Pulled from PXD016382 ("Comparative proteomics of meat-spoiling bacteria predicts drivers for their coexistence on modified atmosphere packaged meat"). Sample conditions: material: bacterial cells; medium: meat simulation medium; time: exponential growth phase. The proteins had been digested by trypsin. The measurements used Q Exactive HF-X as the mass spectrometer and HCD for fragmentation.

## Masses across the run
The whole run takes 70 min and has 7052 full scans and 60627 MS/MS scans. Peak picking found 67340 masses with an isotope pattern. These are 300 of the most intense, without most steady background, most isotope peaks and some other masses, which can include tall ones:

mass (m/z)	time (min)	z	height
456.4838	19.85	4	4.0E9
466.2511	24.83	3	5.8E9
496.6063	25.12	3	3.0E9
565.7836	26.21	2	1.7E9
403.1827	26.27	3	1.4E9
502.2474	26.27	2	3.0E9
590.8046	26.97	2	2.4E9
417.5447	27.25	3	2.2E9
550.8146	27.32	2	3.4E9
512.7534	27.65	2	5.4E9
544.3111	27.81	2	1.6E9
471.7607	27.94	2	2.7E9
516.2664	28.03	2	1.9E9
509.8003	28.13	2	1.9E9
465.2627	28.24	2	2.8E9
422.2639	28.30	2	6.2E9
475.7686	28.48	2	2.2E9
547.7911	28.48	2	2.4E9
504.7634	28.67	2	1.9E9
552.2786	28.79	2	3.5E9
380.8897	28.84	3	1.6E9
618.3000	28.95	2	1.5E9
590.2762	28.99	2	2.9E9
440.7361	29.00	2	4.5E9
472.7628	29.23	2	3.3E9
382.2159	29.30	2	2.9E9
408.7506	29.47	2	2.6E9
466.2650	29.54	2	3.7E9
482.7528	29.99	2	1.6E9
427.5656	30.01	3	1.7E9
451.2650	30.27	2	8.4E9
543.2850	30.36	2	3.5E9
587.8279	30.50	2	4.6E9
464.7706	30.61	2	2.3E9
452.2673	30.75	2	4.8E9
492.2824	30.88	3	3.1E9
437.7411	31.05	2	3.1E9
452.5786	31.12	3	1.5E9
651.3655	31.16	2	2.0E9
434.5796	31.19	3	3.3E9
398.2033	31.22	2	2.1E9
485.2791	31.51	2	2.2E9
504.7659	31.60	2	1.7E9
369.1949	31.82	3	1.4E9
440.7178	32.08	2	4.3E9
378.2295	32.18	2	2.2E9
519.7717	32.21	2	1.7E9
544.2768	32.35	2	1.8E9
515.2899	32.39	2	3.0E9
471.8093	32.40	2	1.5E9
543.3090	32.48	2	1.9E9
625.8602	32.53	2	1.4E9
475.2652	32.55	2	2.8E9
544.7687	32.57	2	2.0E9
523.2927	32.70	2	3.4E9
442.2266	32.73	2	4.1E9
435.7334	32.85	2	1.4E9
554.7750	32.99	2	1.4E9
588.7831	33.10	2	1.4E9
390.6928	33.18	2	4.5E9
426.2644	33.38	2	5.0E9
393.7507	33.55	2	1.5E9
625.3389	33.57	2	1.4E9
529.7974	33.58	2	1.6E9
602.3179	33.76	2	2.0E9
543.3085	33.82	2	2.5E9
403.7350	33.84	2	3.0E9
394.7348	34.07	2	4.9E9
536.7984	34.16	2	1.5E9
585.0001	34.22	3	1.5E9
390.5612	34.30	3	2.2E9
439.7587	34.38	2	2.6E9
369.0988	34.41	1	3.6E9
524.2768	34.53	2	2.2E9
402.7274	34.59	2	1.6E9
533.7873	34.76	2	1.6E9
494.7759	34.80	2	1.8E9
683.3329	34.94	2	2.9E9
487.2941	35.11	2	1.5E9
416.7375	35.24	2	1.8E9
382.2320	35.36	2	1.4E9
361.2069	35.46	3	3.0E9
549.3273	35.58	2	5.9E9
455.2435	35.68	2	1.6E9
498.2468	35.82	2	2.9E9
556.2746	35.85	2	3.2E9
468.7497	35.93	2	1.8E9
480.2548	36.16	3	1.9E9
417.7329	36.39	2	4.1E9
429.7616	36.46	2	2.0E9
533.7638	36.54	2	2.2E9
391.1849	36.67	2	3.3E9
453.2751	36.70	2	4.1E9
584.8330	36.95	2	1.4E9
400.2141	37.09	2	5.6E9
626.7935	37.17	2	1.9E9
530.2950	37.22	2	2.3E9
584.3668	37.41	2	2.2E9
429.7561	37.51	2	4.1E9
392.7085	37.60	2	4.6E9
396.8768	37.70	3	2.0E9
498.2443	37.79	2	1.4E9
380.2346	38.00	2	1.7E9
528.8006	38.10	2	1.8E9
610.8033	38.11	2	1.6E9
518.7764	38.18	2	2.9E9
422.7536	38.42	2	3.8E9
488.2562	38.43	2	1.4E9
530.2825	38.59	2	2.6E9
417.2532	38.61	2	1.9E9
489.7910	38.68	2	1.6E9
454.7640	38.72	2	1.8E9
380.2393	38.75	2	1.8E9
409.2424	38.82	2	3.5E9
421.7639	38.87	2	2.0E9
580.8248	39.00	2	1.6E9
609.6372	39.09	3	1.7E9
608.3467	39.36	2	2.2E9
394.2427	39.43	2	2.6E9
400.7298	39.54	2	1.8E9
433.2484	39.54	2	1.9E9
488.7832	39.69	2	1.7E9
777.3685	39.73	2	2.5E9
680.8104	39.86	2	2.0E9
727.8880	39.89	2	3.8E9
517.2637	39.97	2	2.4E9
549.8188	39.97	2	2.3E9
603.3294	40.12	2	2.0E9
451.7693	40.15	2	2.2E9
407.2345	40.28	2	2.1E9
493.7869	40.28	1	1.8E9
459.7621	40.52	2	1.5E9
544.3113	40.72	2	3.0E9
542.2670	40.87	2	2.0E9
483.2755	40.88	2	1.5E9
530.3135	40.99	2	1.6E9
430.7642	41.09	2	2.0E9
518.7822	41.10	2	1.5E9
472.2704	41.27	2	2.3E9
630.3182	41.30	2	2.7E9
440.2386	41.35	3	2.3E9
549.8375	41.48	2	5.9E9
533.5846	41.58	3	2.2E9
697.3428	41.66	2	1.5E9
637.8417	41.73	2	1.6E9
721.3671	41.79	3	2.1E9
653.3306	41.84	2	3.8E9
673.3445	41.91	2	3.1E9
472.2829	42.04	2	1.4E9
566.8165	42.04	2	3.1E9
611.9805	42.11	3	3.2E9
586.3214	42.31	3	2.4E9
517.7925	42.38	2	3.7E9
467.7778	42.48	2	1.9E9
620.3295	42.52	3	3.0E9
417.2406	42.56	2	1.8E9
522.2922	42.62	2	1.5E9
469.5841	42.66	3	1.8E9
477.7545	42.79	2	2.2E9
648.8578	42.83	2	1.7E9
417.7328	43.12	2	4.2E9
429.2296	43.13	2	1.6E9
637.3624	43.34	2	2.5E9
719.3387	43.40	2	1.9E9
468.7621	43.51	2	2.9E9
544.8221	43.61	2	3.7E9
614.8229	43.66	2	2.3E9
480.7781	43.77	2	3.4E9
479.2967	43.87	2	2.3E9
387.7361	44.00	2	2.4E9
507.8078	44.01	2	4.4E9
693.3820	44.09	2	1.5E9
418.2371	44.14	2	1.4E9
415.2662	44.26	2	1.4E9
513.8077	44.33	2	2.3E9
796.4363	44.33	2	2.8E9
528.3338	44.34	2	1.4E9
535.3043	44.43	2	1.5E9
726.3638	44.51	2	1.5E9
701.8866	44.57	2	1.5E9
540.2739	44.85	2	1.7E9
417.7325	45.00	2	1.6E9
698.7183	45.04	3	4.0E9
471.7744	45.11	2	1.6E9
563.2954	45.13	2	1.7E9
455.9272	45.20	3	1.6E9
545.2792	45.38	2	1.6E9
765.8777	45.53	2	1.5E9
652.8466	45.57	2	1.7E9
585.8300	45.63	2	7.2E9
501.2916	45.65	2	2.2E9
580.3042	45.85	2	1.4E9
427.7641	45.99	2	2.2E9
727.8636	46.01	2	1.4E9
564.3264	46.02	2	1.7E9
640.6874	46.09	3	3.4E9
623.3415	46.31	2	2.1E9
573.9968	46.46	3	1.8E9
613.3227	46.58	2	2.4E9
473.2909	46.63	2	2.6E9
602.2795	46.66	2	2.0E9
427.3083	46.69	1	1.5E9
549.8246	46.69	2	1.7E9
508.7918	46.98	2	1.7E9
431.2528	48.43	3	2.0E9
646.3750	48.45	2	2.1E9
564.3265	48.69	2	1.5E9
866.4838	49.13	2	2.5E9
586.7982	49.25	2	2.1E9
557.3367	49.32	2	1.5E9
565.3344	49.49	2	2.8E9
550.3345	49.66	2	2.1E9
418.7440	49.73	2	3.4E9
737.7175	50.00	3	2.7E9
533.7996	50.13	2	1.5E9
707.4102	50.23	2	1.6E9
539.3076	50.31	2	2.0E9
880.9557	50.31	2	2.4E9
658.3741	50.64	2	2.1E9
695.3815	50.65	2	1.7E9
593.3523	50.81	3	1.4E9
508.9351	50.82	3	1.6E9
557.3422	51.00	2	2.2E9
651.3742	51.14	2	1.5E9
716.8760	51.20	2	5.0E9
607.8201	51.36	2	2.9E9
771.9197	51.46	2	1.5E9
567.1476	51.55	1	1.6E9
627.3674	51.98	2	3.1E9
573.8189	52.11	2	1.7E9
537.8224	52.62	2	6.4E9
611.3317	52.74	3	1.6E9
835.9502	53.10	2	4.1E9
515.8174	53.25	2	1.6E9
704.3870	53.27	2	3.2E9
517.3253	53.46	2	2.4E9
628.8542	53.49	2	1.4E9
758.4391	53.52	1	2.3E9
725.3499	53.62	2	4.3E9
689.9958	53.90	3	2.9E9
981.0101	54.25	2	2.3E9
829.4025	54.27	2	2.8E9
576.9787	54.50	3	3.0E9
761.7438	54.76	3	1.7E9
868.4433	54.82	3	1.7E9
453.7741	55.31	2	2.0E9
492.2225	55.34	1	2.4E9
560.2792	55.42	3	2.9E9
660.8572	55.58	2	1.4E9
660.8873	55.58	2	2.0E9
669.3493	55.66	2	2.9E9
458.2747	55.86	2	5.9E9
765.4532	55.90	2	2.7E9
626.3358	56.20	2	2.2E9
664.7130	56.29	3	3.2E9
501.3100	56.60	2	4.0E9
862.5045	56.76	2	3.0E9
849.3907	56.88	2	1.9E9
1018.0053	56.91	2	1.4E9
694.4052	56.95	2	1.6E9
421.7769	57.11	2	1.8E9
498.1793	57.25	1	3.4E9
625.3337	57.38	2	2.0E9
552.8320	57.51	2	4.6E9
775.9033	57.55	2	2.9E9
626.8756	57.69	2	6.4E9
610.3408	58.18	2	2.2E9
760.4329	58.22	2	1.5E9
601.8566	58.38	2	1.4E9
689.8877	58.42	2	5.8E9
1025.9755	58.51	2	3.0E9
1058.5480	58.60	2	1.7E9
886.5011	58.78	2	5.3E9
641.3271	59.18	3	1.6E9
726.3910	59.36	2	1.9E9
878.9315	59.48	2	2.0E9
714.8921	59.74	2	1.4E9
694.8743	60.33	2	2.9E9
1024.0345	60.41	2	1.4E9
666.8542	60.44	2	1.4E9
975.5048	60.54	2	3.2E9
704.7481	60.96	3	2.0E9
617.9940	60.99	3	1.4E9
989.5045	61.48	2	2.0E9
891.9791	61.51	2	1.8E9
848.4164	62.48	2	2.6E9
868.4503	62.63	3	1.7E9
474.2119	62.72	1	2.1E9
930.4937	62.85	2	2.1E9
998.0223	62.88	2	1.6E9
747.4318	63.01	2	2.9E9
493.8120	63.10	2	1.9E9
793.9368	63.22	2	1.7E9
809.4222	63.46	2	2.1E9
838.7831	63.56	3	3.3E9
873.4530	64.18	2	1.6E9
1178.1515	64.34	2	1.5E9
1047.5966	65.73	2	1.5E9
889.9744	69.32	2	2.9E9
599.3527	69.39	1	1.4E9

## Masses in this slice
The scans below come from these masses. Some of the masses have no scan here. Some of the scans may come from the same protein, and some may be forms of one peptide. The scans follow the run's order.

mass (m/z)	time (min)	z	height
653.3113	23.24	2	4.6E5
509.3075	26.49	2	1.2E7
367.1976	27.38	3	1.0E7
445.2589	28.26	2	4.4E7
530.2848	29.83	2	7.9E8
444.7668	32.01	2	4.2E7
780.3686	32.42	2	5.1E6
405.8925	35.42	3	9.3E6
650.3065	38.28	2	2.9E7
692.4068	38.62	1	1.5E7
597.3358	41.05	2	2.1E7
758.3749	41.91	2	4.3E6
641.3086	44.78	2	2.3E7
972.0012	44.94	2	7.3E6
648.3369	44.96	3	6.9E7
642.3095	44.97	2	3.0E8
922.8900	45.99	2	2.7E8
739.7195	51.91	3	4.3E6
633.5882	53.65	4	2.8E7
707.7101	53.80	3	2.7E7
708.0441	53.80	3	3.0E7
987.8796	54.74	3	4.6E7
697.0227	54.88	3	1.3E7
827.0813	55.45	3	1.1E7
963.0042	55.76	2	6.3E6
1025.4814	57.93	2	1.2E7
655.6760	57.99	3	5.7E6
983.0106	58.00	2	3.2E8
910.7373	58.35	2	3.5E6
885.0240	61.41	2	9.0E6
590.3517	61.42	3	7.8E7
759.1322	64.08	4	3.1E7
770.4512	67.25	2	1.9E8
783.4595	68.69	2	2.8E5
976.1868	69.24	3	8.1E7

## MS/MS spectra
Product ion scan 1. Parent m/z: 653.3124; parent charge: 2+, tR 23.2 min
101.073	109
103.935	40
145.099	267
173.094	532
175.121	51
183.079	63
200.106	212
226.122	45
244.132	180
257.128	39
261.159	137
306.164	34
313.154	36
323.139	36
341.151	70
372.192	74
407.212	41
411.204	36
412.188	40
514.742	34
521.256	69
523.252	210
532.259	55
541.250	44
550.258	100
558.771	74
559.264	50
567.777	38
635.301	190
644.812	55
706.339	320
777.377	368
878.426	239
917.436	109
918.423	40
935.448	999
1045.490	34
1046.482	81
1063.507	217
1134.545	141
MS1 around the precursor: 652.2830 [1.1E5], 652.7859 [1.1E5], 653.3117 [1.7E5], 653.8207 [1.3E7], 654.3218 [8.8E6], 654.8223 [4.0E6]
Candidate peptides: unassigned

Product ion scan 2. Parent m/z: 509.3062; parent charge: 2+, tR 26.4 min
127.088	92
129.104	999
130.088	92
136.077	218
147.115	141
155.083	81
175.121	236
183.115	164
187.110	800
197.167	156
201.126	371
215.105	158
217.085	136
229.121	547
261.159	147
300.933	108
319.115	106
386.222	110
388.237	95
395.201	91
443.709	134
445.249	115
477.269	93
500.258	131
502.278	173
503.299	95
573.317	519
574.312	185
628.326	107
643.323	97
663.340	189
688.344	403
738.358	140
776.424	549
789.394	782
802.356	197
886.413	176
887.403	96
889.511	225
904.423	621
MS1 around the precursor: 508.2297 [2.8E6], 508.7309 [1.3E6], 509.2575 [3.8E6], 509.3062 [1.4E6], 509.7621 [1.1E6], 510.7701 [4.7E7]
Candidate peptides:
  KIISDTVNK, 0.90
From: Bacteriocin immunity protein (KII88_04630, A0AB35FYX0)
Identified fragments:
m/z 147.115: y1
m/z 261.159: y2
m/z 663.340: y6
m/z 776.424: y7
m/z 889.511: y8
m/z 129.104: y1-H2O
m/z 130.088: y1-NH3
Likely co-fragmented peptide: IDTDANNVR (2+, m/z 509.26): y1 175.121, b2 229.121, y3 388.237, y4 502.278, y5 573.317, y6 688.344, y7 789.394, y8 904.423

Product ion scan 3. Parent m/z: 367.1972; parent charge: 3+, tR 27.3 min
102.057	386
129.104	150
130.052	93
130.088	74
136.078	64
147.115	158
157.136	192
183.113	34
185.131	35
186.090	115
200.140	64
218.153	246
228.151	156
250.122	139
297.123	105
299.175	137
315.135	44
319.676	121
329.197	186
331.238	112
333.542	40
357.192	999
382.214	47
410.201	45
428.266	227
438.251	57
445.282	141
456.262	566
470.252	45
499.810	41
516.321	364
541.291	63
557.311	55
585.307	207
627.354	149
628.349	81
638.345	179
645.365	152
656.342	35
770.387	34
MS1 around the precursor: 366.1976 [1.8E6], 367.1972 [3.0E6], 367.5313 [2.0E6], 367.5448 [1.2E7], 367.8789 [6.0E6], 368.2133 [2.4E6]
Candidate peptides:
  AINYPAGTHR, 0.90
From: Holliday junction resolvase RecU (recU, A0AB35FYM4)
Identified fragments:
m/z 470.252: y4
m/z 541.291: y5
m/z 638.345: y6
m/z 319.676: y6^2+
m/z 185.131: b2
m/z 299.175: b3
m/z 770.387: b8-H2O
m/z 157.136: a2
m/z 136.078: immonium Y
Likely co-fragmented peptide: RAEVEANLAK (3+, m/z 367.55): y1 147.115, y2 218.153, b2 228.151, y3 331.238, b3 357.192, y4 445.282, b4 456.262, y5 516.321, b5 585.307, y6 645.365, b6 656.342

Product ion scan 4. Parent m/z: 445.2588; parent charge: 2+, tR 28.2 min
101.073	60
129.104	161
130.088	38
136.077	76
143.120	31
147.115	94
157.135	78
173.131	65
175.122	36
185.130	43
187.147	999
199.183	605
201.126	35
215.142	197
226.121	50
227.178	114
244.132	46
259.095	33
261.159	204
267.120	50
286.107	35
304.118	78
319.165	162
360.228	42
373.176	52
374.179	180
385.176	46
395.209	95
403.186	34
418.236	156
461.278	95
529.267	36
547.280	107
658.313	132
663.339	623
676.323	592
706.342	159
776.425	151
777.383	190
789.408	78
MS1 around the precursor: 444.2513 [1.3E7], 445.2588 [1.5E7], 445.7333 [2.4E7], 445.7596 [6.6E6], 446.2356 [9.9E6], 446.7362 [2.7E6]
Relative to scan 2, this peptide measures about 128.09 Da lighter. The peaks in common include that scan's y1, y2, y6 and y7.
Candidate peptides:
  IISDTVNK, 0.99
From: Bacteriocin immunity protein (KII88_04630, A0AB35FYX0)
Identified fragments:
m/z 147.115: y1
m/z 261.159: y2
m/z 360.228: y3
m/z 461.278: y4
m/z 663.339: y6
m/z 776.425: y7
m/z 227.178: b2
m/z 129.104: y1-H2O
m/z 130.088: y1-NH3
m/z 244.132: y2-NH3
m/z 199.183: a2
m/z 286.107: internal-SDT-H2O
m/z 304.118: internal-SDT
m/z 403.186: internal-SDTV

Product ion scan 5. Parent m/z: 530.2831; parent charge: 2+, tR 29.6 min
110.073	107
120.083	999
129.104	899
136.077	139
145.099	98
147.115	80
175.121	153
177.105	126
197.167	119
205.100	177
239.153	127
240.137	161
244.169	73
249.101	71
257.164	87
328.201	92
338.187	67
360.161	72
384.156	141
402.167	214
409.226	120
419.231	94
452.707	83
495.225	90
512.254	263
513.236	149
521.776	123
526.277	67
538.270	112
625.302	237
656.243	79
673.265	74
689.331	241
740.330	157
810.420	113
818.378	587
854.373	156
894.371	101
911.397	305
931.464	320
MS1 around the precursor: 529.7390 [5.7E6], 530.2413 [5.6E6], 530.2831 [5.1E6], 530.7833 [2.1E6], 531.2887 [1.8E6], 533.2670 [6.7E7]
Candidate peptides:
  KIEYTSYR, 0.99
From: Glutamine synthetase (glnA, A0AB35FXQ4)
Identified fragments:
m/z 175.121: y1
m/z 338.187: y2
m/z 689.331: y5
m/z 818.378: y6
m/z 931.464: y7
m/z 521.776: precursor-NH3^2+
m/z 136.077: immonium Y
Likely co-fragmented peptide: FGNDSEAYR (2+, m/z 529.74): b2 205.100, y3 409.226, y4 538.270, y5 625.302, y6 740.330, y7 854.373, y8 911.397

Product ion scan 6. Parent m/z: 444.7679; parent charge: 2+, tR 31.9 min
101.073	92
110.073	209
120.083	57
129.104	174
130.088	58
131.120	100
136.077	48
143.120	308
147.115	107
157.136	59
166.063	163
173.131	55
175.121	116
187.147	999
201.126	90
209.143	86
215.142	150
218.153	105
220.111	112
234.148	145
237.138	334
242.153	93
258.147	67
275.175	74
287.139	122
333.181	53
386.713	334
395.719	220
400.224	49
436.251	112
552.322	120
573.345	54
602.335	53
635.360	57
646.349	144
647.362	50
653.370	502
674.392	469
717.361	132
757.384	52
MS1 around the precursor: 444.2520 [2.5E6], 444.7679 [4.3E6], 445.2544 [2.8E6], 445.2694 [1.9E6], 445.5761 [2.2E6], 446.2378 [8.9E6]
Candidate peptides:
  TITNALQK, 0.99
From: Bacteriocin immunity protein (KII88_04630, A0AB35FYX0)
Identified fragments:
m/z 147.115: y1
m/z 275.175: y2
m/z 573.345: y5
m/z 674.392: y6
m/z 215.142: b2
m/z 129.104: y1-H2O
m/z 130.088: y1-NH3
m/z 258.147: y2-NH3
m/z 187.147: a2
m/z 436.251: precursor-NH3^2+
m/z 287.139: internal-TNA
m/z 400.224: internal-ITNA
m/z 101.073: immonium Q

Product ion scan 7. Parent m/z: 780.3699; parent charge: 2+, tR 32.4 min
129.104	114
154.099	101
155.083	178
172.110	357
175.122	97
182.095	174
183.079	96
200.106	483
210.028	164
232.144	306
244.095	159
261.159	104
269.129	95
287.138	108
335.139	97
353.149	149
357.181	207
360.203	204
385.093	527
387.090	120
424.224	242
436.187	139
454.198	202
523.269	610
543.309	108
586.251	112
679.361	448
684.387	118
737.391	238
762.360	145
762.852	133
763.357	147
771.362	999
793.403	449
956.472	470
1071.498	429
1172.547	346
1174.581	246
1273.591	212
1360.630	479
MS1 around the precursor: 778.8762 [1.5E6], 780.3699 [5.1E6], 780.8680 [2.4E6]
Candidate peptides:
  QASTTDYNGVYQGR, 0.99
From: Holliday junction resolvase RecU (recU, A0AB35FYM4)
Identified fragments:
m/z 175.122: y1
m/z 232.144: y2
m/z 360.203: y3
m/z 523.269: y4
m/z 679.361: y6
m/z 793.403: y7
m/z 956.472: y8
m/z 1071.498: y9
m/z 1172.547: y10
m/z 1273.591: y11
m/z 1360.630: y12
m/z 200.106: b2
m/z 287.138: b3
m/z 182.095: b2-H2O
m/z 183.079: b2-NH3
m/z 269.129: b3-H2O
m/z 586.251: b6-H2O
m/z 172.110: a2
m/z 771.362: precursor-H2O^2+
m/z 335.139: internal-YNG

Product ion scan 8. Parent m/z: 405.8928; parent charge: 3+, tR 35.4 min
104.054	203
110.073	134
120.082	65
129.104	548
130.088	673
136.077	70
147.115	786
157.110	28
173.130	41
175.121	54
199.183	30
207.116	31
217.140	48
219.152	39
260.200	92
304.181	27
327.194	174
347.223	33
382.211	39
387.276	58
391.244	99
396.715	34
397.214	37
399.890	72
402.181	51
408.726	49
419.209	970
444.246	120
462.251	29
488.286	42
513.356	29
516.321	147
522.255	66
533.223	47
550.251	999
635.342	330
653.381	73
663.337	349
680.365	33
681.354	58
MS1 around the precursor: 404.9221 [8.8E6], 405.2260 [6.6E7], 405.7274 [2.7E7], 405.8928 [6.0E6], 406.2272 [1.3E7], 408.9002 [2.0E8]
Candidate peptides:
  QSIAYHEIVR, 0.90
From: Holliday junction resolvase RecU (recU, A0AB35FYM4)
Identified fragments:
m/z 175.121: y1
m/z 387.276: y3
m/z 516.321: y4
m/z 653.381: y5
m/z 327.194: y5^2+
m/z 408.726: y6^2+
m/z 444.246: y7^2+
m/z 157.110: y1-H2O
m/z 382.211: b4-H2O
m/z 399.890: precursor-H2O^3+
m/z 110.073: immonium H
m/z 136.077: immonium Y

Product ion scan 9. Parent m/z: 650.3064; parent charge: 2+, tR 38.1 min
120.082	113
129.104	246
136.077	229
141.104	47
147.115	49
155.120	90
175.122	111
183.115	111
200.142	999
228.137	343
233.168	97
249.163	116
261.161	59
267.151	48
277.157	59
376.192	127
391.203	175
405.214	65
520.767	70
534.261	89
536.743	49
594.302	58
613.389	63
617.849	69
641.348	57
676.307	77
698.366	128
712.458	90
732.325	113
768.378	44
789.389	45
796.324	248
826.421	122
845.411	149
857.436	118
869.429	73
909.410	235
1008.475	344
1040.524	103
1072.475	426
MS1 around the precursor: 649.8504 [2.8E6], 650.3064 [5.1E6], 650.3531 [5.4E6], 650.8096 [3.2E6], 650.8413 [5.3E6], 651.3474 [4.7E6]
Candidate peptides:
  NIYLM[Oxidation]DETER, 0.99
From: Glutamine synthetase (glnA, A0AB35FXQ4)
Identified fragments:
m/z 175.122: y1
m/z 405.214: y3
m/z 534.261: y4
m/z 796.324: y6
m/z 909.410: y7
m/z 1072.475: y8
m/z 536.743: y8^2+
m/z 228.137: b2
m/z 391.203: b3
m/z 732.325: y6-CH4SO
m/z 845.411: y7-CH4SO
m/z 1008.475: y8-CH4SO
m/z 200.142: a2
m/z 249.163: internal-IY-CO
m/z 277.157: internal-IY
m/z 136.077: immonium Y

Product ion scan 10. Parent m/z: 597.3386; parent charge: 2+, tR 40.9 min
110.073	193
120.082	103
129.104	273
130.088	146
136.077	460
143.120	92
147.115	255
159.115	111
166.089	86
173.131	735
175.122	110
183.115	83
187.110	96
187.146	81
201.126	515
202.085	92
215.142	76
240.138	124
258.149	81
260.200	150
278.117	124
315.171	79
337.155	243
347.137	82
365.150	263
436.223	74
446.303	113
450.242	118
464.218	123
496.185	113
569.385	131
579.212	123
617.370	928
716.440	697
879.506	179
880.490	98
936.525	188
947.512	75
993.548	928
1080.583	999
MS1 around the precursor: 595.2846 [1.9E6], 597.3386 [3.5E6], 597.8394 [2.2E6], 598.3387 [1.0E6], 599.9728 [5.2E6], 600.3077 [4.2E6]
Candidate peptides:
  ISGGYVGNSVLK, 0.99
From: ABC transporter ATP-binding protein (KIJ07_04475, A0ABS7V3I1)
Identified fragments:
m/z 147.115: y1
m/z 260.200: y2
m/z 446.303: y4
m/z 617.370: y6
m/z 716.440: y7
m/z 879.506: y8
m/z 936.525: y9
m/z 993.548: y10
m/z 1080.583: y11
m/z 201.126: b2
m/z 258.149: b3
m/z 315.171: b4
m/z 129.104: y1-H2O
m/z 130.088: y1-NH3
m/z 183.115: b2-H2O
m/z 240.138: b3-H2O
m/z 173.131: a2
m/z 159.115: internal-SV-CO
m/z 187.110: internal-SV
m/z 202.085: internal-NS
m/z 278.117: internal-GGY
m/z 365.150: internal-SGGY
m/z 136.077: immonium Y

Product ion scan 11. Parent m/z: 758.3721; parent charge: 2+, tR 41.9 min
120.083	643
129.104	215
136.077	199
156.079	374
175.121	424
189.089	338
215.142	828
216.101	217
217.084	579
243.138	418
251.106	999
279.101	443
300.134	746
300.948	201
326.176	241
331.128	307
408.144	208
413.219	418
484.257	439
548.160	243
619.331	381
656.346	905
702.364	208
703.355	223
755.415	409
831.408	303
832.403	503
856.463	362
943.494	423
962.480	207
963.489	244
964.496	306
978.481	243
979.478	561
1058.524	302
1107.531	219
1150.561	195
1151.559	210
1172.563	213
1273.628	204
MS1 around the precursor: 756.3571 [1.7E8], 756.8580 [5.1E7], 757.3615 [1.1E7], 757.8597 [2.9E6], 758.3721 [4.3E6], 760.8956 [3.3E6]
Candidate peptides:
  ELTNDSTVTAAIGSH, 0.90
From: Glutamine synthetase (glnA, A0AB35FXQ4)
Identified fragments:
m/z 156.079: y1
m/z 300.134: y3
m/z 413.219: y4
m/z 484.257: y5
m/z 656.346: y7
m/z 755.415: y8
m/z 856.463: y9
m/z 943.494: y10
m/z 1058.524: y11
m/z 1172.563: y12
m/z 243.138: b2
m/z 326.176: b3-H2O
m/z 215.142: a2
m/z 189.089: internal-ST
m/z 216.101: internal-TN
m/z 331.128: internal-TND

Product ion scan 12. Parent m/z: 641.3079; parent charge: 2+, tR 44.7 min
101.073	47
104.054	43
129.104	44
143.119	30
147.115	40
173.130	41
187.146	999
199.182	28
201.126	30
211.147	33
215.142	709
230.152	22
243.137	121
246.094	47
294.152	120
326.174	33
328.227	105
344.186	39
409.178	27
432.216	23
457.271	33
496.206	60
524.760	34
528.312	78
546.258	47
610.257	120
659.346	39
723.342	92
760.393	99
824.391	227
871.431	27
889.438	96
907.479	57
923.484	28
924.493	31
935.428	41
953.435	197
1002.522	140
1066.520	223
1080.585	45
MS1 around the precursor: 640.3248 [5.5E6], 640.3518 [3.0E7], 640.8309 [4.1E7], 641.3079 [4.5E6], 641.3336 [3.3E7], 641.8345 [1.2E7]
Candidate peptides:
  MNEPNSLWYK, 0.90
From: Bacteriocin immunity protein (KII88_04630, A0AB35FYX0)
Identified fragments:
m/z 147.115: y1
m/z 907.479: y7
m/z 246.094: b2
m/z 129.104: y1-H2O
m/z 104.054: immonium M

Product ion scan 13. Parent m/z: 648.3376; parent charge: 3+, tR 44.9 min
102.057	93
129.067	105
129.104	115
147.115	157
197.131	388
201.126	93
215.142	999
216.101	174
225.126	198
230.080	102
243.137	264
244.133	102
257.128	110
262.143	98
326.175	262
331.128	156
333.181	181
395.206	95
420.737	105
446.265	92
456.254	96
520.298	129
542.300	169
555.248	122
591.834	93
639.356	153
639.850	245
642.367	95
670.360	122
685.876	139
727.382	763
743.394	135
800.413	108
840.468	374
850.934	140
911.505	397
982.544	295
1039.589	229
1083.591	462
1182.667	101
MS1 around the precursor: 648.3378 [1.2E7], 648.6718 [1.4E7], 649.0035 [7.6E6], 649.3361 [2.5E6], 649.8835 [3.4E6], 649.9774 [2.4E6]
Against scan 11, the neutral mass is about 427.26 Da heavier. The peaks in common include that scan's b2. Shifted by that mass: scan 11's y3 to 727.382 (y7 here), y4 to 840.468 (y8 here), y5 to 911.505 (y9 here), y7 to 1083.591 (y11 here), y8 to 1182.667 (y12 here).
Candidate peptides:
  ELTNDSTVTAAIGSHIADK, 0.99
From: Glutamine synthetase (glnA, A0AB35FXQ4)
Identified fragments:
m/z 147.115: y1
m/z 262.143: y2
m/z 333.181: y3
m/z 446.265: y4
m/z 670.360: y6
m/z 727.382: y7
m/z 840.468: y8
m/z 420.737: y8^2+
m/z 911.505: y9
m/z 456.254: y9^2+
m/z 982.544: y10
m/z 1083.591: y11
m/z 542.300: y11^2+
m/z 1182.667: y12
m/z 591.834: y12^2+
m/z 685.876: y14^2+
m/z 743.394: y15^2+
m/z 800.413: y16^2+
m/z 850.934: y17^2+
m/z 243.137: b2
m/z 129.104: y1-H2O
m/z 244.133: y2-H2O
m/z 225.126: b2-H2O
m/z 326.175: b3-H2O
m/z 555.248: b5-H2O
m/z 102.057: a1
m/z 215.142: a2
m/z 201.126: internal-TV
m/z 216.101: internal-TN
m/z 230.080: internal-ND
m/z 331.128: internal-TND
m/z 395.206: internal-IGSH

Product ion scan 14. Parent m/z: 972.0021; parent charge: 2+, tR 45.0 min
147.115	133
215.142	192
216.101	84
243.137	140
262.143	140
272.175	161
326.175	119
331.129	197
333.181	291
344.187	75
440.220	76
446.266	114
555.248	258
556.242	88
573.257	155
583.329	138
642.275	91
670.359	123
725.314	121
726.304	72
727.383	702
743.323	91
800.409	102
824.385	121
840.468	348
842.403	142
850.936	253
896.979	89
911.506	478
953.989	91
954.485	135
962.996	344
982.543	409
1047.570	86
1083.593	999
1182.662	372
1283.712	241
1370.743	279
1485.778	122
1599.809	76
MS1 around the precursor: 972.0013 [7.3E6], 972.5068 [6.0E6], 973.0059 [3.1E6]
Same neutral mass as scan 13, in a different charge state and at about the same time. The peaks in common include that scan's y7, y8, y9, y10, y11, y12, y16^2+ and y17^2+.
Candidate peptides:
  ELTNDSTVTAAIGSHIADK, 0.99
From: Glutamine synthetase (glnA, A0AB35FXQ4)
Identified fragments:
m/z 147.115: y1
m/z 262.143: y2
m/z 333.181: y3
m/z 446.266: y4
m/z 583.329: y5
m/z 670.359: y6
m/z 727.383: y7
m/z 840.468: y8
m/z 911.506: y9
m/z 982.543: y10
m/z 1083.593: y11
m/z 1182.662: y12
m/z 1283.712: y13
m/z 1370.743: y14
m/z 1485.778: y15
m/z 1599.809: y16
m/z 800.409: y16^2+
m/z 850.936: y17^2+
m/z 243.137: b2
m/z 344.187: b3
m/z 573.257: b5
m/z 326.175: b3-H2O
m/z 440.220: b4-H2O
m/z 555.248: b5-H2O
m/z 642.275: b6-H2O
m/z 743.323: b7-H2O
m/z 842.403: b8-H2O
m/z 215.142: a2
m/z 962.996: precursor-H2O^2+
m/z 216.101: internal-TN
m/z 331.129: internal-TND

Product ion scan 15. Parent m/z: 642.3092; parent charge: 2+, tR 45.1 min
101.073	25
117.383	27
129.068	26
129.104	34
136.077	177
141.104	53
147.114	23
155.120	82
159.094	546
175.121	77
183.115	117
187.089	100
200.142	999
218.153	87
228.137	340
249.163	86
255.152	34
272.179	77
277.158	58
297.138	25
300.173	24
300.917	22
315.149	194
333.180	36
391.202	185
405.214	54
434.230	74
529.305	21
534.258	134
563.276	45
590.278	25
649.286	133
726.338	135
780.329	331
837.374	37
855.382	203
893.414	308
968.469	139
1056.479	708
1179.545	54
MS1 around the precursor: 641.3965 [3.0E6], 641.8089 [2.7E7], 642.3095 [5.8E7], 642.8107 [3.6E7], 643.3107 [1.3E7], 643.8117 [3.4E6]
Relative to scan 9, the neutral mass is about 15.99 Da lighter. The peaks in common include that scan's b2, b3, y1, y3 and y4. Shifted by that mass: scan 9's y6 to 780.329, y7 to 893.414, y8 to 1056.479.
Candidate peptides:
  NIYLMDETER, 0.99
From: Glutamine synthetase (glnA, A0AB35FXQ4)
Identified fragments:
m/z 175.121: y1
m/z 405.214: y3
m/z 534.258: y4
m/z 649.286: y5
m/z 780.329: y6
m/z 893.414: y7
m/z 1056.479: y8
m/z 228.137: b2
m/z 391.202: b3
m/z 200.142: a2
m/z 249.163: internal-IY-CO
m/z 277.158: internal-IY
m/z 136.077: immonium Y

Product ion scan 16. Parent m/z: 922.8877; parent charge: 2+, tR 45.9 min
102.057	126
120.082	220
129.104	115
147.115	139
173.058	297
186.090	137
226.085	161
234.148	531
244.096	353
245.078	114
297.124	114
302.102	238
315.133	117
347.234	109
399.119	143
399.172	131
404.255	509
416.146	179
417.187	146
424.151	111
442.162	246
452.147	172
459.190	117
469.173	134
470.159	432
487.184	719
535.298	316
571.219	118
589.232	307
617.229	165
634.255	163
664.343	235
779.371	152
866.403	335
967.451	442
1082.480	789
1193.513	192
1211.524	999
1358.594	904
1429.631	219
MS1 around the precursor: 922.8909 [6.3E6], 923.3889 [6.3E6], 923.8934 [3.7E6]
Candidate peptides:
  GDENAFEDTSDEMGLSK, 0.99
From: Glutamine synthetase (glnA, A0AB35FXQ4)
Identified fragments:
m/z 147.115: y1
m/z 234.148: y2
m/z 347.234: y3
m/z 404.255: y4
m/z 535.298: y5
m/z 664.343: y6
m/z 779.371: y7
m/z 866.403: y8
m/z 967.451: y9
m/z 1082.480: y10
m/z 1211.524: y11
m/z 1358.594: y12
m/z 1429.631: y13
m/z 173.058: b2
m/z 302.102: b3
m/z 416.146: b4
m/z 487.184: b5
m/z 634.255: b6
m/z 129.104: y1-H2O
m/z 1193.513: y11-H2O
m/z 399.119: b4-NH3
m/z 469.173: b5-H2O
m/z 470.159: b5-NH3
m/z 617.229: b6-NH3
m/z 459.190: a5
m/z 186.090: internal-NA
m/z 226.085: internal-EN-H2O
m/z 244.096: internal-EN
m/z 245.078: internal-DE
m/z 297.124: internal-ENA-H2O
m/z 315.133: internal-ENA
m/z 102.057: immonium E
m/z 120.082: immonium F

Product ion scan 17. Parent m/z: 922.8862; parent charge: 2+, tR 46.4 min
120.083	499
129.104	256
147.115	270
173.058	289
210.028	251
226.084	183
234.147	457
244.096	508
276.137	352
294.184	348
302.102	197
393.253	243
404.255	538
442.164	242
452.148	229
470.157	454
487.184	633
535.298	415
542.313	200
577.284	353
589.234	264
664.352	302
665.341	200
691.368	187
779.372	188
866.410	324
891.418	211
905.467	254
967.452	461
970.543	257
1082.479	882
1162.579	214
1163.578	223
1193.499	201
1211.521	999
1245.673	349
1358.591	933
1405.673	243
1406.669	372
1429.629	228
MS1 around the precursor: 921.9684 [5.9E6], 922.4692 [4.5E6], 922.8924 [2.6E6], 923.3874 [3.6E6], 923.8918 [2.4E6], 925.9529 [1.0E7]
The same precursor as scan 16 and at about the same time. Shared peaks include scan 16's y5, y7, y8, y9, y10, y11, y12 and y13.
Candidate peptides:
  GDENAFEDTSDEMGLSK, 0.99
From: Glutamine synthetase (glnA, A0AB35FXQ4)
Identified fragments:
m/z 147.115: y1
m/z 234.147: y2
m/z 404.255: y4
m/z 535.298: y5
m/z 779.372: y7
m/z 866.410: y8
m/z 967.452: y9
m/z 1082.479: y10
m/z 1211.521: y11
m/z 1358.591: y12
m/z 1429.629: y13
m/z 173.058: b2
m/z 302.102: b3
m/z 487.184: b5
m/z 129.104: y1-H2O
m/z 470.157: b5-NH3
m/z 226.084: internal-EN-H2O
m/z 244.096: internal-EN
m/z 120.083: immonium F

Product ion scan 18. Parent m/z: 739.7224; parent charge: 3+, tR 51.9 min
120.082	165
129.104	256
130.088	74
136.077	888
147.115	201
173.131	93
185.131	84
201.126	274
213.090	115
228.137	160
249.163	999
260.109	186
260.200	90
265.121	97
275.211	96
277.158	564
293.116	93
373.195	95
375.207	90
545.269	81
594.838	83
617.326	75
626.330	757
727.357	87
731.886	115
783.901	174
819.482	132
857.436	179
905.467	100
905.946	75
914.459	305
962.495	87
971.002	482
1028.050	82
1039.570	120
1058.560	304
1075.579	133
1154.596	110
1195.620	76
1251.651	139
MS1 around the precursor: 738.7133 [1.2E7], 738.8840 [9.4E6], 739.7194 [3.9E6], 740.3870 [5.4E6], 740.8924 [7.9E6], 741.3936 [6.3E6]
Candidate peptides:
  YLLNFLEEHPNLNSEEKK, 0.99
From: Bacteriocin immunity protein (KII88_04630, A0AB35FYX0)
Identified fragments:
m/z 147.115: y1
m/z 275.211: y2
m/z 1058.560: y9
m/z 1195.620: y10
m/z 727.357: y12^2+
m/z 783.901: y13^2+
m/z 857.436: y14^2+
m/z 914.459: y15^2+
m/z 971.002: y16^2+
m/z 277.158: b2
m/z 129.104: y1-H2O
m/z 130.088: y1-NH3
m/z 905.946: y15-NH3^2+
m/z 962.495: y16-NH3^2+
m/z 249.163: a2
m/z 228.137: internal-LN
m/z 375.207: internal-LNF
m/z 120.082: immonium F
m/z 136.077: immonium Y
Likely co-fragmented peptide: EVPDGYANNFLIK (2+, m/z 740.39): y2 260.200, y7 819.482, y9 1039.570, y10 1154.596, y11 1251.651

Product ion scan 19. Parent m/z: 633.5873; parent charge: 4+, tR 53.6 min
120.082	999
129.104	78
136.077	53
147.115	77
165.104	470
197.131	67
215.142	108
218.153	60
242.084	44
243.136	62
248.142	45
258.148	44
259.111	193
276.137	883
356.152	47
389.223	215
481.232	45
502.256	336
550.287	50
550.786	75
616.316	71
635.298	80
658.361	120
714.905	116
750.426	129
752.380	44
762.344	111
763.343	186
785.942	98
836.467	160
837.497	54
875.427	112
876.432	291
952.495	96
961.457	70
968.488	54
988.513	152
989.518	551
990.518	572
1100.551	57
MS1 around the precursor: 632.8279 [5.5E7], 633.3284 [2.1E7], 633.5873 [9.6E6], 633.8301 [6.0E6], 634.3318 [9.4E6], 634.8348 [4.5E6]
Relative to scan 13, the neutral mass is about 588.33 Da heavier. The peaks in common include that scan's b2 and y1. Moved by the same mass, divided by the ion's charge: that scan's y8^2+ to 714.905 (y13^2+ here), y9^2+ to 750.426 (y14^2+ here), y11^2+ to 836.467 (y16^2+ here).
Candidate peptides:
  ELTNDSTVTAAIGSHIADKFIEAK, 0.90
From: Glutamine synthetase (glnA, A0AB35FXQ4)
Identified fragments:
m/z 147.115: y1
m/z 218.153: y2
m/z 658.361: y12^2+
m/z 714.905: y13^2+
m/z 750.426: y14^2+
m/z 785.942: y15^2+
m/z 836.467: y16^2+
m/z 243.136: b2
m/z 961.457: b9
m/z 129.104: y1-H2O
m/z 215.142: a2
m/z 258.148: internal-IGS
m/z 120.082: immonium F

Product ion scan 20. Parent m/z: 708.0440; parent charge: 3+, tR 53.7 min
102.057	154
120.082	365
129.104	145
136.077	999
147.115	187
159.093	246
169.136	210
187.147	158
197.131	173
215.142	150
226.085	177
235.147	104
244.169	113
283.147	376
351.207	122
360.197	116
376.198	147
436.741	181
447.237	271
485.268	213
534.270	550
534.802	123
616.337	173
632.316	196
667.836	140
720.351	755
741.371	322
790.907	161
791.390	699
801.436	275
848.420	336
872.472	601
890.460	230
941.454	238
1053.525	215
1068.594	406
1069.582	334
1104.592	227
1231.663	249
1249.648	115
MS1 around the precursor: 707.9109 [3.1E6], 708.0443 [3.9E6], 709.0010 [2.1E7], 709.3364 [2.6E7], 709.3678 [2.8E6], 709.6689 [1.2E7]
Candidate peptides:
  RLTPGFEAPVYVAWSASNR via the M+1 peak, 0.99
From: Glutamine synthetase (glnA, A0AB35FXQ4)
Identified fragments:
m/z 376.198: y3
m/z 447.237: y4
m/z 534.270: y5
m/z 720.351: y6
m/z 791.390: y7
m/z 890.460: y8
m/z 1053.525: y9
m/z 1249.648: y11
m/z 801.436: b7
m/z 872.472: b8
m/z 436.741: b8^2+
m/z 485.268: b9^2+
m/z 1068.594: b10
m/z 534.802: b10^2+
m/z 1231.663: b11
m/z 616.337: b11^2+
m/z 169.136: internal-PV-CO
m/z 187.147: internal-LT-CO
m/z 197.131: internal-PV
m/z 215.142: internal-LT
m/z 360.197: internal-PVY
m/z 102.057: immonium E
m/z 120.082: immonium F
m/z 136.077: immonium Y
m/z 159.093: immonium W

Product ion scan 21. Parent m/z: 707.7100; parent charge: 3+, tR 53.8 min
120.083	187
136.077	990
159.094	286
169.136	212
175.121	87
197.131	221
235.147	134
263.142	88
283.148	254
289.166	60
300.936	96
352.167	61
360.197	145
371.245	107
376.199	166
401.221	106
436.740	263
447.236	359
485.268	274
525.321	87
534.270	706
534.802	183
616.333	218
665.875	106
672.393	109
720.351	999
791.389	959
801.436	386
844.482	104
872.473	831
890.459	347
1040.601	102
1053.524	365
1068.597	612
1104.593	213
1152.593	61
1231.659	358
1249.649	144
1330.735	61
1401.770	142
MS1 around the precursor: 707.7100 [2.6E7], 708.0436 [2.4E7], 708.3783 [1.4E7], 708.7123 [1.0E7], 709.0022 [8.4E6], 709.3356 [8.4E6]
Candidate peptides:
  RLTPGFEAPVYVAWSASNR, 0.99
From: Glutamine synthetase (glnA, A0AB35FXQ4)
Identified fragments:
m/z 175.121: y1
m/z 289.166: y2
m/z 376.199: y3
m/z 447.236: y4
m/z 534.270: y5
m/z 720.351: y6
m/z 791.389: y7
m/z 890.459: y8
m/z 1053.524: y9
m/z 1152.593: y10
m/z 1249.649: y11
m/z 371.245: b3
m/z 525.321: b5
m/z 672.393: b6
m/z 801.436: b7
m/z 401.221: b7^2+
m/z 872.473: b8
m/z 436.740: b8^2+
m/z 485.268: b9^2+
m/z 1068.597: b10
m/z 534.802: b10^2+
m/z 1231.659: b11
m/z 616.333: b11^2+
m/z 1330.735: b12
m/z 665.875: b12^2+
m/z 1401.770: b13
m/z 352.167: y6-NH3^2+
m/z 844.482: a8
m/z 1040.601: a10
m/z 169.136: internal-PV-CO
m/z 197.131: internal-PV
m/z 235.147: internal-VY-CO
m/z 263.142: internal-VY
m/z 360.197: internal-PVY
m/z 120.083: immonium F
m/z 136.077: immonium Y
m/z 159.094: immonium W

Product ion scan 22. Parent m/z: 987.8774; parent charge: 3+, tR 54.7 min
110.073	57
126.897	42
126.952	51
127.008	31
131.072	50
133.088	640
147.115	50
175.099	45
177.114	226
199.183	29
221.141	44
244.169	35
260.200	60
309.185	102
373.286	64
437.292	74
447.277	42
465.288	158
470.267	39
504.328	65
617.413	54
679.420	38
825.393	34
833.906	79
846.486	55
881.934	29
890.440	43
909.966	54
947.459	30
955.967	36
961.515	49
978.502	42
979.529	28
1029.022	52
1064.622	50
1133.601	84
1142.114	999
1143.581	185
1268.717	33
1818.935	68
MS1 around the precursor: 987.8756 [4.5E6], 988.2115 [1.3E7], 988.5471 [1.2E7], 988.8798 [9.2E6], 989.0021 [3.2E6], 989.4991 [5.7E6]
Candidate peptides: unassigned

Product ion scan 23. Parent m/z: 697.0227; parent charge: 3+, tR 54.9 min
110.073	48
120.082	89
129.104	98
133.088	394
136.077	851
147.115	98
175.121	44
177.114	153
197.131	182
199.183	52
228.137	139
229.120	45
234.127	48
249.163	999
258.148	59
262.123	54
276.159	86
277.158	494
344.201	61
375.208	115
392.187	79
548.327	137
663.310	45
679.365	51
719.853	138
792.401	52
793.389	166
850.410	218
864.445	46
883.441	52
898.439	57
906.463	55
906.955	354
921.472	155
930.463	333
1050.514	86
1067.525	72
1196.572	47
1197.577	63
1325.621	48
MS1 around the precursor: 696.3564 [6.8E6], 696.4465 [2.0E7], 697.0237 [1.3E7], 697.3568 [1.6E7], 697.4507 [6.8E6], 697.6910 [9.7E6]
Against scan 18, this peptide measures about 128.10 Da lighter. Recurring here: that scan's b2 and y1. Shifted by that mass, divided by the ion's charge: that scan's y9 to 930.463 (y8 here), y10 to 1067.525 (y9 here), y12^2+ to 663.310 (y11^2+ here), y13^2+ to 719.853 (y12^2+ here), y14^2+ to 793.389 (y13^2+ here).
Candidate peptides:
  YLLNFLEEHPNLNSEEK, 0.99
From: Bacteriocin immunity protein (KII88_04630, A0AB35FYX0)
Identified fragments:
m/z 147.115: y1
m/z 276.159: y2
m/z 930.463: y8
m/z 1067.525: y9
m/z 1196.572: y10
m/z 1325.621: y11
m/z 663.310: y11^2+
m/z 719.853: y12^2+
m/z 793.389: y13^2+
m/z 850.410: y14^2+
m/z 906.955: y15^2+
m/z 277.158: b2
m/z 129.104: y1-H2O
m/z 258.148: y2-H2O
m/z 898.439: b15-H2O^2+
m/z 249.163: a2
m/z 228.137: internal-LN
m/z 234.127: internal-NF-CO
m/z 262.123: internal-NF
m/z 375.208: internal-LNF
m/z 110.073: immonium H
m/z 120.082: immonium F
m/z 136.077: immonium Y
m/z 1197.577: y10 iso1

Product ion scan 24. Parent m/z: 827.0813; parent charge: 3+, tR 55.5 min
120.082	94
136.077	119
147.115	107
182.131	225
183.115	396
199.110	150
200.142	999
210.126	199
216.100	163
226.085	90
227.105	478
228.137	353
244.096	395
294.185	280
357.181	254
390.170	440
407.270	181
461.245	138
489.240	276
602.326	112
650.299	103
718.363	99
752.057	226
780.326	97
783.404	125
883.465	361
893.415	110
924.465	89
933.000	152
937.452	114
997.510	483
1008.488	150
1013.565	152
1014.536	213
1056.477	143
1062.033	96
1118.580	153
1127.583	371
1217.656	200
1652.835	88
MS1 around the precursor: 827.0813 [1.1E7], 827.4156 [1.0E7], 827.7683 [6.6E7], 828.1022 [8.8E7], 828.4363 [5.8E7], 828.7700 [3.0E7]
Relative to scan 15, this peptide measures about 1195.62 Da heavier. The peaks in common include scan 15's y6, y7 and y8.
Candidate peptides:
  NELEPLASVDKNIYLMDETER, 0.90
From: Glutamine synthetase (glnA, A0AB35FXQ4)
Identified fragments:
m/z 780.326: y6
m/z 893.415: y7
m/z 1056.477: y8
m/z 997.510: y17^2+
m/z 1062.033: y18^2+
m/z 1118.580: y19^2+
m/z 244.096: b2
m/z 357.181: b3
m/z 226.085: b2-H2O
m/z 216.100: a2
m/z 136.077: immonium Y
Likely co-fragmented peptide: QVPEYVLSANYGFGGHNAAVIFK (3+, m/z 827.77): y1 147.115, b2 228.137, y2 294.185, y3 407.270, y10 1013.565, y12 1217.656, y16 1652.835

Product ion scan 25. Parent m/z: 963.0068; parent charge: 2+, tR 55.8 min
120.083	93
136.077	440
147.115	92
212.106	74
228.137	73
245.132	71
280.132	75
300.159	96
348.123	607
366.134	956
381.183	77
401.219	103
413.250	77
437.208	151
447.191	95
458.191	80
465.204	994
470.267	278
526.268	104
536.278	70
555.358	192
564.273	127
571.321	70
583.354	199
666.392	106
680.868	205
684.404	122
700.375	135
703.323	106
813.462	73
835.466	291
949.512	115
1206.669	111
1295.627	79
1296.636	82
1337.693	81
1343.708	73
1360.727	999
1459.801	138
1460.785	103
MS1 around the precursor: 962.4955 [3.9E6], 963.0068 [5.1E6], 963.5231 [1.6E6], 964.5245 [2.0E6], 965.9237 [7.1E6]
Candidate peptides:
  DSYVVPNSLNPSLDYLK via the M+1 peak, 0.90
From: a variant or close relative of Holliday junction resolvase RecU (recU, A0AB35FYM4)
Identified fragments:
m/z 147.115: y1
m/z 835.466: y7
m/z 949.512: y8
m/z 1360.727: y12
m/z 680.868: y12^2+
m/z 1459.801: y13
m/z 366.134: b3
m/z 465.204: b4
m/z 564.273: b5
m/z 1343.708: y12-NH3
m/z 348.123: b3-H2O
m/z 447.191: b4-H2O
m/z 437.208: a4
m/z 536.278: a5
m/z 212.106: internal-PN
m/z 228.137: internal-LN
m/z 526.268: internal-PNSLN
m/z 136.077: immonium Y

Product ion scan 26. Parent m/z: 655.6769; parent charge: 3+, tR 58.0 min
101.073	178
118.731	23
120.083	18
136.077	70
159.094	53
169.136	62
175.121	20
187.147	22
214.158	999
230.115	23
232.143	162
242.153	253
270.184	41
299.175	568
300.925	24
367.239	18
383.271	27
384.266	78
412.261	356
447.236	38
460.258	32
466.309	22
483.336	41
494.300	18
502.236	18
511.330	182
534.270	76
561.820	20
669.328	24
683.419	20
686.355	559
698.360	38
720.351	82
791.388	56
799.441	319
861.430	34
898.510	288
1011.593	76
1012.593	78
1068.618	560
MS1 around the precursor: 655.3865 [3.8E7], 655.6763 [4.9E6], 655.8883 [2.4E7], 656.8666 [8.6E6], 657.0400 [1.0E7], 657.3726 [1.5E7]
Compared with scan 21, the neutral mass is about 156.10 Da lighter. Recurring here: that scan's y1, y4, y5, y6 and y7.
Candidate peptides:
  LTPGFEAPVYVAWSASNR, 0.90
From: Glutamine synthetase (glnA, A0AB35FXQ4)
Identified fragments:
m/z 175.121: y1
m/z 447.236: y4
m/z 534.270: y5
m/z 720.351: y6
m/z 791.388: y7
m/z 698.360: b7-H2O
m/z 187.147: a2
m/z 120.083: immonium F
m/z 136.077: immonium Y
m/z 159.094: immonium W

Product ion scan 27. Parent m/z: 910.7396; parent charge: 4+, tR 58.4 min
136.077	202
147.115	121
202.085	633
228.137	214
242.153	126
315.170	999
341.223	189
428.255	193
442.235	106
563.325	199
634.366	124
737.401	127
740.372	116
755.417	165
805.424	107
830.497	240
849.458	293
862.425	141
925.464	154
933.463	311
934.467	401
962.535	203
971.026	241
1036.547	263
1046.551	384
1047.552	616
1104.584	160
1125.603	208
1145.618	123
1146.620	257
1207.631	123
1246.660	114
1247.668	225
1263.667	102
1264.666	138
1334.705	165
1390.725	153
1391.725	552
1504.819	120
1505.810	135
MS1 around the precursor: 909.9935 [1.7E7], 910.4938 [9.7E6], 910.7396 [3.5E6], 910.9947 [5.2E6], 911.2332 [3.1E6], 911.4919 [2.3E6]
Candidate peptides:
  STTINHIIGELHPQQGTIMLNDVYLSQAPTAFK via the M+2 peak, 0.90
From: ABC transporter ATP-binding protein (KIJ07_04475, A0ABS7V3I1)
Identified fragments:
m/z 147.115: y1
m/z 563.325: y5
m/z 634.366: y6
m/z 849.458: y8
m/z 962.535: y9
m/z 1125.603: y10
m/z 971.026: b18^2+
m/z 1036.547: b19^2+
m/z 1207.631: b22^2+
m/z 805.424: b22^3+
m/z 442.235: internal-LNDV
m/z 136.077: immonium Y

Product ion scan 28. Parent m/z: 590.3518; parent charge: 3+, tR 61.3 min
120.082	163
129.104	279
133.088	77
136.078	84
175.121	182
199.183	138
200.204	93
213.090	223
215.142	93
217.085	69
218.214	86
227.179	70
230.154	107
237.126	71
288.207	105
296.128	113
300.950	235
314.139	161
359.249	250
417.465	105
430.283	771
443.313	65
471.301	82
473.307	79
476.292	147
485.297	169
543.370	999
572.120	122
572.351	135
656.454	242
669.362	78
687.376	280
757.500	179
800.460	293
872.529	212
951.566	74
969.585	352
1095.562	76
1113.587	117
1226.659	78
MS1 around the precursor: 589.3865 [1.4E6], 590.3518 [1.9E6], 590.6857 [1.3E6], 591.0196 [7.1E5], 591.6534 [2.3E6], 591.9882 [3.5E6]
Candidate peptides:
  TKAGITDLPDTLLAAIR, 0.99
From: Glutamine synthetase (glnA, A0AB35FXQ4)
Identified fragments:
m/z 175.121: y1
m/z 288.207: y2
m/z 359.249: y3
m/z 430.283: y4
m/z 543.370: y5
m/z 656.454: y6
m/z 757.500: y7
m/z 872.529: y8
m/z 969.585: y9
m/z 485.297: y9^2+
m/z 230.154: b2
m/z 471.301: b5
m/z 572.351: b6
m/z 687.376: b7
m/z 800.460: b8
m/z 1113.587: b11
m/z 951.566: y9-H2O
m/z 476.292: y9-H2O^2+
m/z 669.362: b7-H2O
m/z 199.183: internal-LL-CO
m/z 213.090: internal-PD
m/z 215.142: internal-IT
m/z 217.085: internal-TD
m/z 227.179: internal-LL
m/z 296.128: internal-PDT-H2O
m/z 314.139: internal-PDT

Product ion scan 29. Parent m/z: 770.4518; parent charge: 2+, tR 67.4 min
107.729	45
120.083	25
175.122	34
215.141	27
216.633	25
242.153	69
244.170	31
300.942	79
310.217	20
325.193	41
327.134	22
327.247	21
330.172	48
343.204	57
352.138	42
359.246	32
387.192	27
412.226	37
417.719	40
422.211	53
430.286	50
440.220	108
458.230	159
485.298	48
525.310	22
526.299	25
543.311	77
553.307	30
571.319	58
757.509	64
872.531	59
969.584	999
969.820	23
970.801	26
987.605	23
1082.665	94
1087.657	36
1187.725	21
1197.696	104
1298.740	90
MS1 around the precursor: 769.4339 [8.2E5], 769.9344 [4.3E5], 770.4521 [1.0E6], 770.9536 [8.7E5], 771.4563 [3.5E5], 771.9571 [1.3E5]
Compared with scan 28, the neutral mass is about 229.14 Da lighter. The peaks in common include scan 28's y1, y3, y4, y7, y8, y9 and y9^2+. Shifted by that mass: that scan's b5 to 242.153 (b3 here), b6 to 343.204 (b4 here), b7 to 458.230 (b5 here), b8 to 571.319 (b6 here).
Candidate peptides:
  AGITDLPDTLLAAIR, 0.99
From: Glutamine synthetase (glnA, A0AB35FXQ4)
Identified fragments:
m/z 175.122: y1
m/z 359.246: y3
m/z 430.286: y4
m/z 757.509: y7
m/z 872.531: y8
m/z 969.584: y9
m/z 485.298: y9^2+
m/z 1082.665: y10
m/z 1197.696: y11
m/z 1298.740: y12
m/z 242.153: b3
m/z 343.204: b4
m/z 458.230: b5
m/z 571.319: b6
m/z 325.193: b4-H2O
m/z 440.220: b5-H2O
m/z 553.307: b6-H2O
m/z 215.141: internal-IT
m/z 330.172: internal-ITD
m/z 387.192: internal-GITD

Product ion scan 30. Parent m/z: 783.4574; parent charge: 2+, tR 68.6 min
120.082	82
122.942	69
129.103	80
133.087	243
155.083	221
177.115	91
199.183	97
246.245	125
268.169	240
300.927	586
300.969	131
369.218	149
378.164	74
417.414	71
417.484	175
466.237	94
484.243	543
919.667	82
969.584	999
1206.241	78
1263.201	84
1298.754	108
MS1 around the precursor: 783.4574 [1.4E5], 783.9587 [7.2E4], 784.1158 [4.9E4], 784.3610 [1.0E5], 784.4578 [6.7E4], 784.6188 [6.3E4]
Candidate peptides:
  [Delta:H(2)C(2)]-AGITDLPDTLLAAIR, 0.40
From: Glutamine synthetase (glnA, A0AB35FXQ4), if the peptide is right
Identified fragments:
m/z 969.584: y9
m/z 1298.754: y12
m/z 155.083: b2
m/z 268.169: b3
m/z 369.218: b4
m/z 484.243: b5
m/z 466.237: b5-H2O

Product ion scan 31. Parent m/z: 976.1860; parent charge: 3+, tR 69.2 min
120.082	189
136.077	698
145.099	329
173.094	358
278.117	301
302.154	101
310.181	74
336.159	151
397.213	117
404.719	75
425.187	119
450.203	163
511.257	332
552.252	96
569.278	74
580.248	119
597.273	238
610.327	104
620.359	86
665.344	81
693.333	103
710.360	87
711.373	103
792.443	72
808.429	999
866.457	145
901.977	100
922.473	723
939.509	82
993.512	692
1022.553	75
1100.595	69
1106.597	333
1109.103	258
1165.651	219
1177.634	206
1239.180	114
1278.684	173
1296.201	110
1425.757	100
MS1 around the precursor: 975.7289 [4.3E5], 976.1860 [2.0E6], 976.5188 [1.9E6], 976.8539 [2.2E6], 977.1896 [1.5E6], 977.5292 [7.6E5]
Candidate peptides:
  TAYNFLGGLLAHATAFTALANPTVNSYK, 0.99
From: Glutamine synthetase (glnA, A0AB35FXQ4)
Identified fragments:
m/z 310.181: y2
m/z 397.213: y3
m/z 511.257: y4
m/z 610.327: y5
m/z 711.373: y6
m/z 808.429: y7
m/z 404.719: y7^2+
m/z 922.473: y8
m/z 993.512: y9
m/z 1106.597: y10
m/z 1177.634: y11
m/z 1278.684: y12
m/z 1425.757: y13
m/z 1109.103: y22^2+
m/z 1165.651: y23^2+
m/z 1239.180: y24^2+
m/z 1296.201: y25^2+
m/z 173.094: b2
m/z 336.159: b3
m/z 450.203: b4
m/z 597.273: b5
m/z 710.360: b6
m/z 1100.595: y22-NH3^2+
m/z 580.248: b5-NH3
m/z 693.333: b6-NH3
m/z 866.457: b17-H2O^2+
m/z 901.977: b18-H2O^2+
m/z 145.099: a2
m/z 569.278: a5
m/z 278.117: internal-YN
m/z 425.187: internal-YNF
m/z 120.082: immonium F
m/z 136.077: immonium Y

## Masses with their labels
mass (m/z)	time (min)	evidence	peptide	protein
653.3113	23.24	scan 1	no label	-
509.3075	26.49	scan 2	KIISDTVNK	Bacteriocin immunity protein (A0AB35FYX0)
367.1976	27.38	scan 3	AINYPAGTHR	recU
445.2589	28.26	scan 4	IISDTVNK	Bacteriocin immunity protein (A0AB35FYX0)
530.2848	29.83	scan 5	KIEYTSYR	glnA
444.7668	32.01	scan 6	TITNALQK	Bacteriocin immunity protein (A0AB35FYX0)
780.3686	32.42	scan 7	QASTTDYNGVYQGR	recU
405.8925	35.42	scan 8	QSIAYHEIVR	recU
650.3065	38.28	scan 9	NIYLM[Oxidation]DETER	glnA
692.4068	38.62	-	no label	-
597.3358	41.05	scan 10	ISGGYVGNSVLK	ABC transporter ATP-binding protein (A0ABS7V3I1)
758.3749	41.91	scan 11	ELTNDSTVTAAIGSH	glnA
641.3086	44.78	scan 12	MNEPNSLWYK	Bacteriocin immunity protein (A0AB35FYX0)
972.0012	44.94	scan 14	ELTNDSTVTAAIGSHIADK	glnA
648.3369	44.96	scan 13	ELTNDSTVTAAIGSHIADK	glnA
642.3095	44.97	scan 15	NIYLMDETER	glnA
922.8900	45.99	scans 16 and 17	GDENAFEDTSDEMGLSK	glnA
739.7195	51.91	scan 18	YLLNFLEEHPNLNSEEKK	Bacteriocin immunity protein (A0AB35FYX0)
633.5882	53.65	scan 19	ELTNDSTVTAAIGSHIADKFIEAK	glnA
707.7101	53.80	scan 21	RLTPGFEAPVYVAWSASNR	glnA
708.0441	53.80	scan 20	RLTPGFEAPVYVAWSASNR via the M+1 peak	glnA
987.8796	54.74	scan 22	no label	-
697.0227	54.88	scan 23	YLLNFLEEHPNLNSEEK	Bacteriocin immunity protein (A0AB35FYX0)
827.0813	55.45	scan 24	NELEPLASVDKNIYLMDETER	glnA
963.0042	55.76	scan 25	DSYVVPNSLNPSLDYLK via the M+1 peak	a variant or close relative of recU
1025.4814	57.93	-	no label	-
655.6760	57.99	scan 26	LTPGFEAPVYVAWSASNR	glnA
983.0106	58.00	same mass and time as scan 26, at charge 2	LTPGFEAPVYVAWSASNR	glnA
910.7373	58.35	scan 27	STTINHIIGELHPQQGTIMLNDVYLSQAPTAFK via the M+2 peak	ABC transporter ATP-binding protein (A0ABS7V3I1)
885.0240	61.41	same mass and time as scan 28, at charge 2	TKAGITDLPDTLLAAIR	glnA
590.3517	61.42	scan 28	TKAGITDLPDTLLAAIR	glnA
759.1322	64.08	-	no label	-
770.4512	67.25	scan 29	AGITDLPDTLLAAIR	glnA
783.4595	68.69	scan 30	[Delta:H(2)C(2)]-AGITDLPDTLLAAIR (only a guess)	glnA, if the peptide is right
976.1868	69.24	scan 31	TAYNFLGGLLAHATAFTALANPTVNSYK	glnA

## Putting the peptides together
- Scans 2, 4, 6, 12, 18 and 23: 6 peptides of Bacteriocin immunity protein (KII88_04630, A0AB35FYX0). These scans cover residues 9-44 and 48-55 of its 90 residues.
- Scans 3, 7, 8 and 25: 4 peptides of Holliday junction resolvase RecU (recU, A0AB35FYM4) or of its close relatives.
- Scans 5, 9, 11, 13, 14, 15, 16, 17, 19, 20, 21, 24, 26, 28, 29 and 31: 12 peptides of Glutamine synthetase (glnA, A0AB35FXQ4). These scans cover residues 257-320 and 364-433 of its 448 residues. Scan 30 may belong here too.
- Scans 10 and 27: 2 peptides of ABC transporter ATP-binding protein (KIJ07_04475, A0ABS7V3I1). These scans cover residues 8-19 and 42-74 of its 246 residues.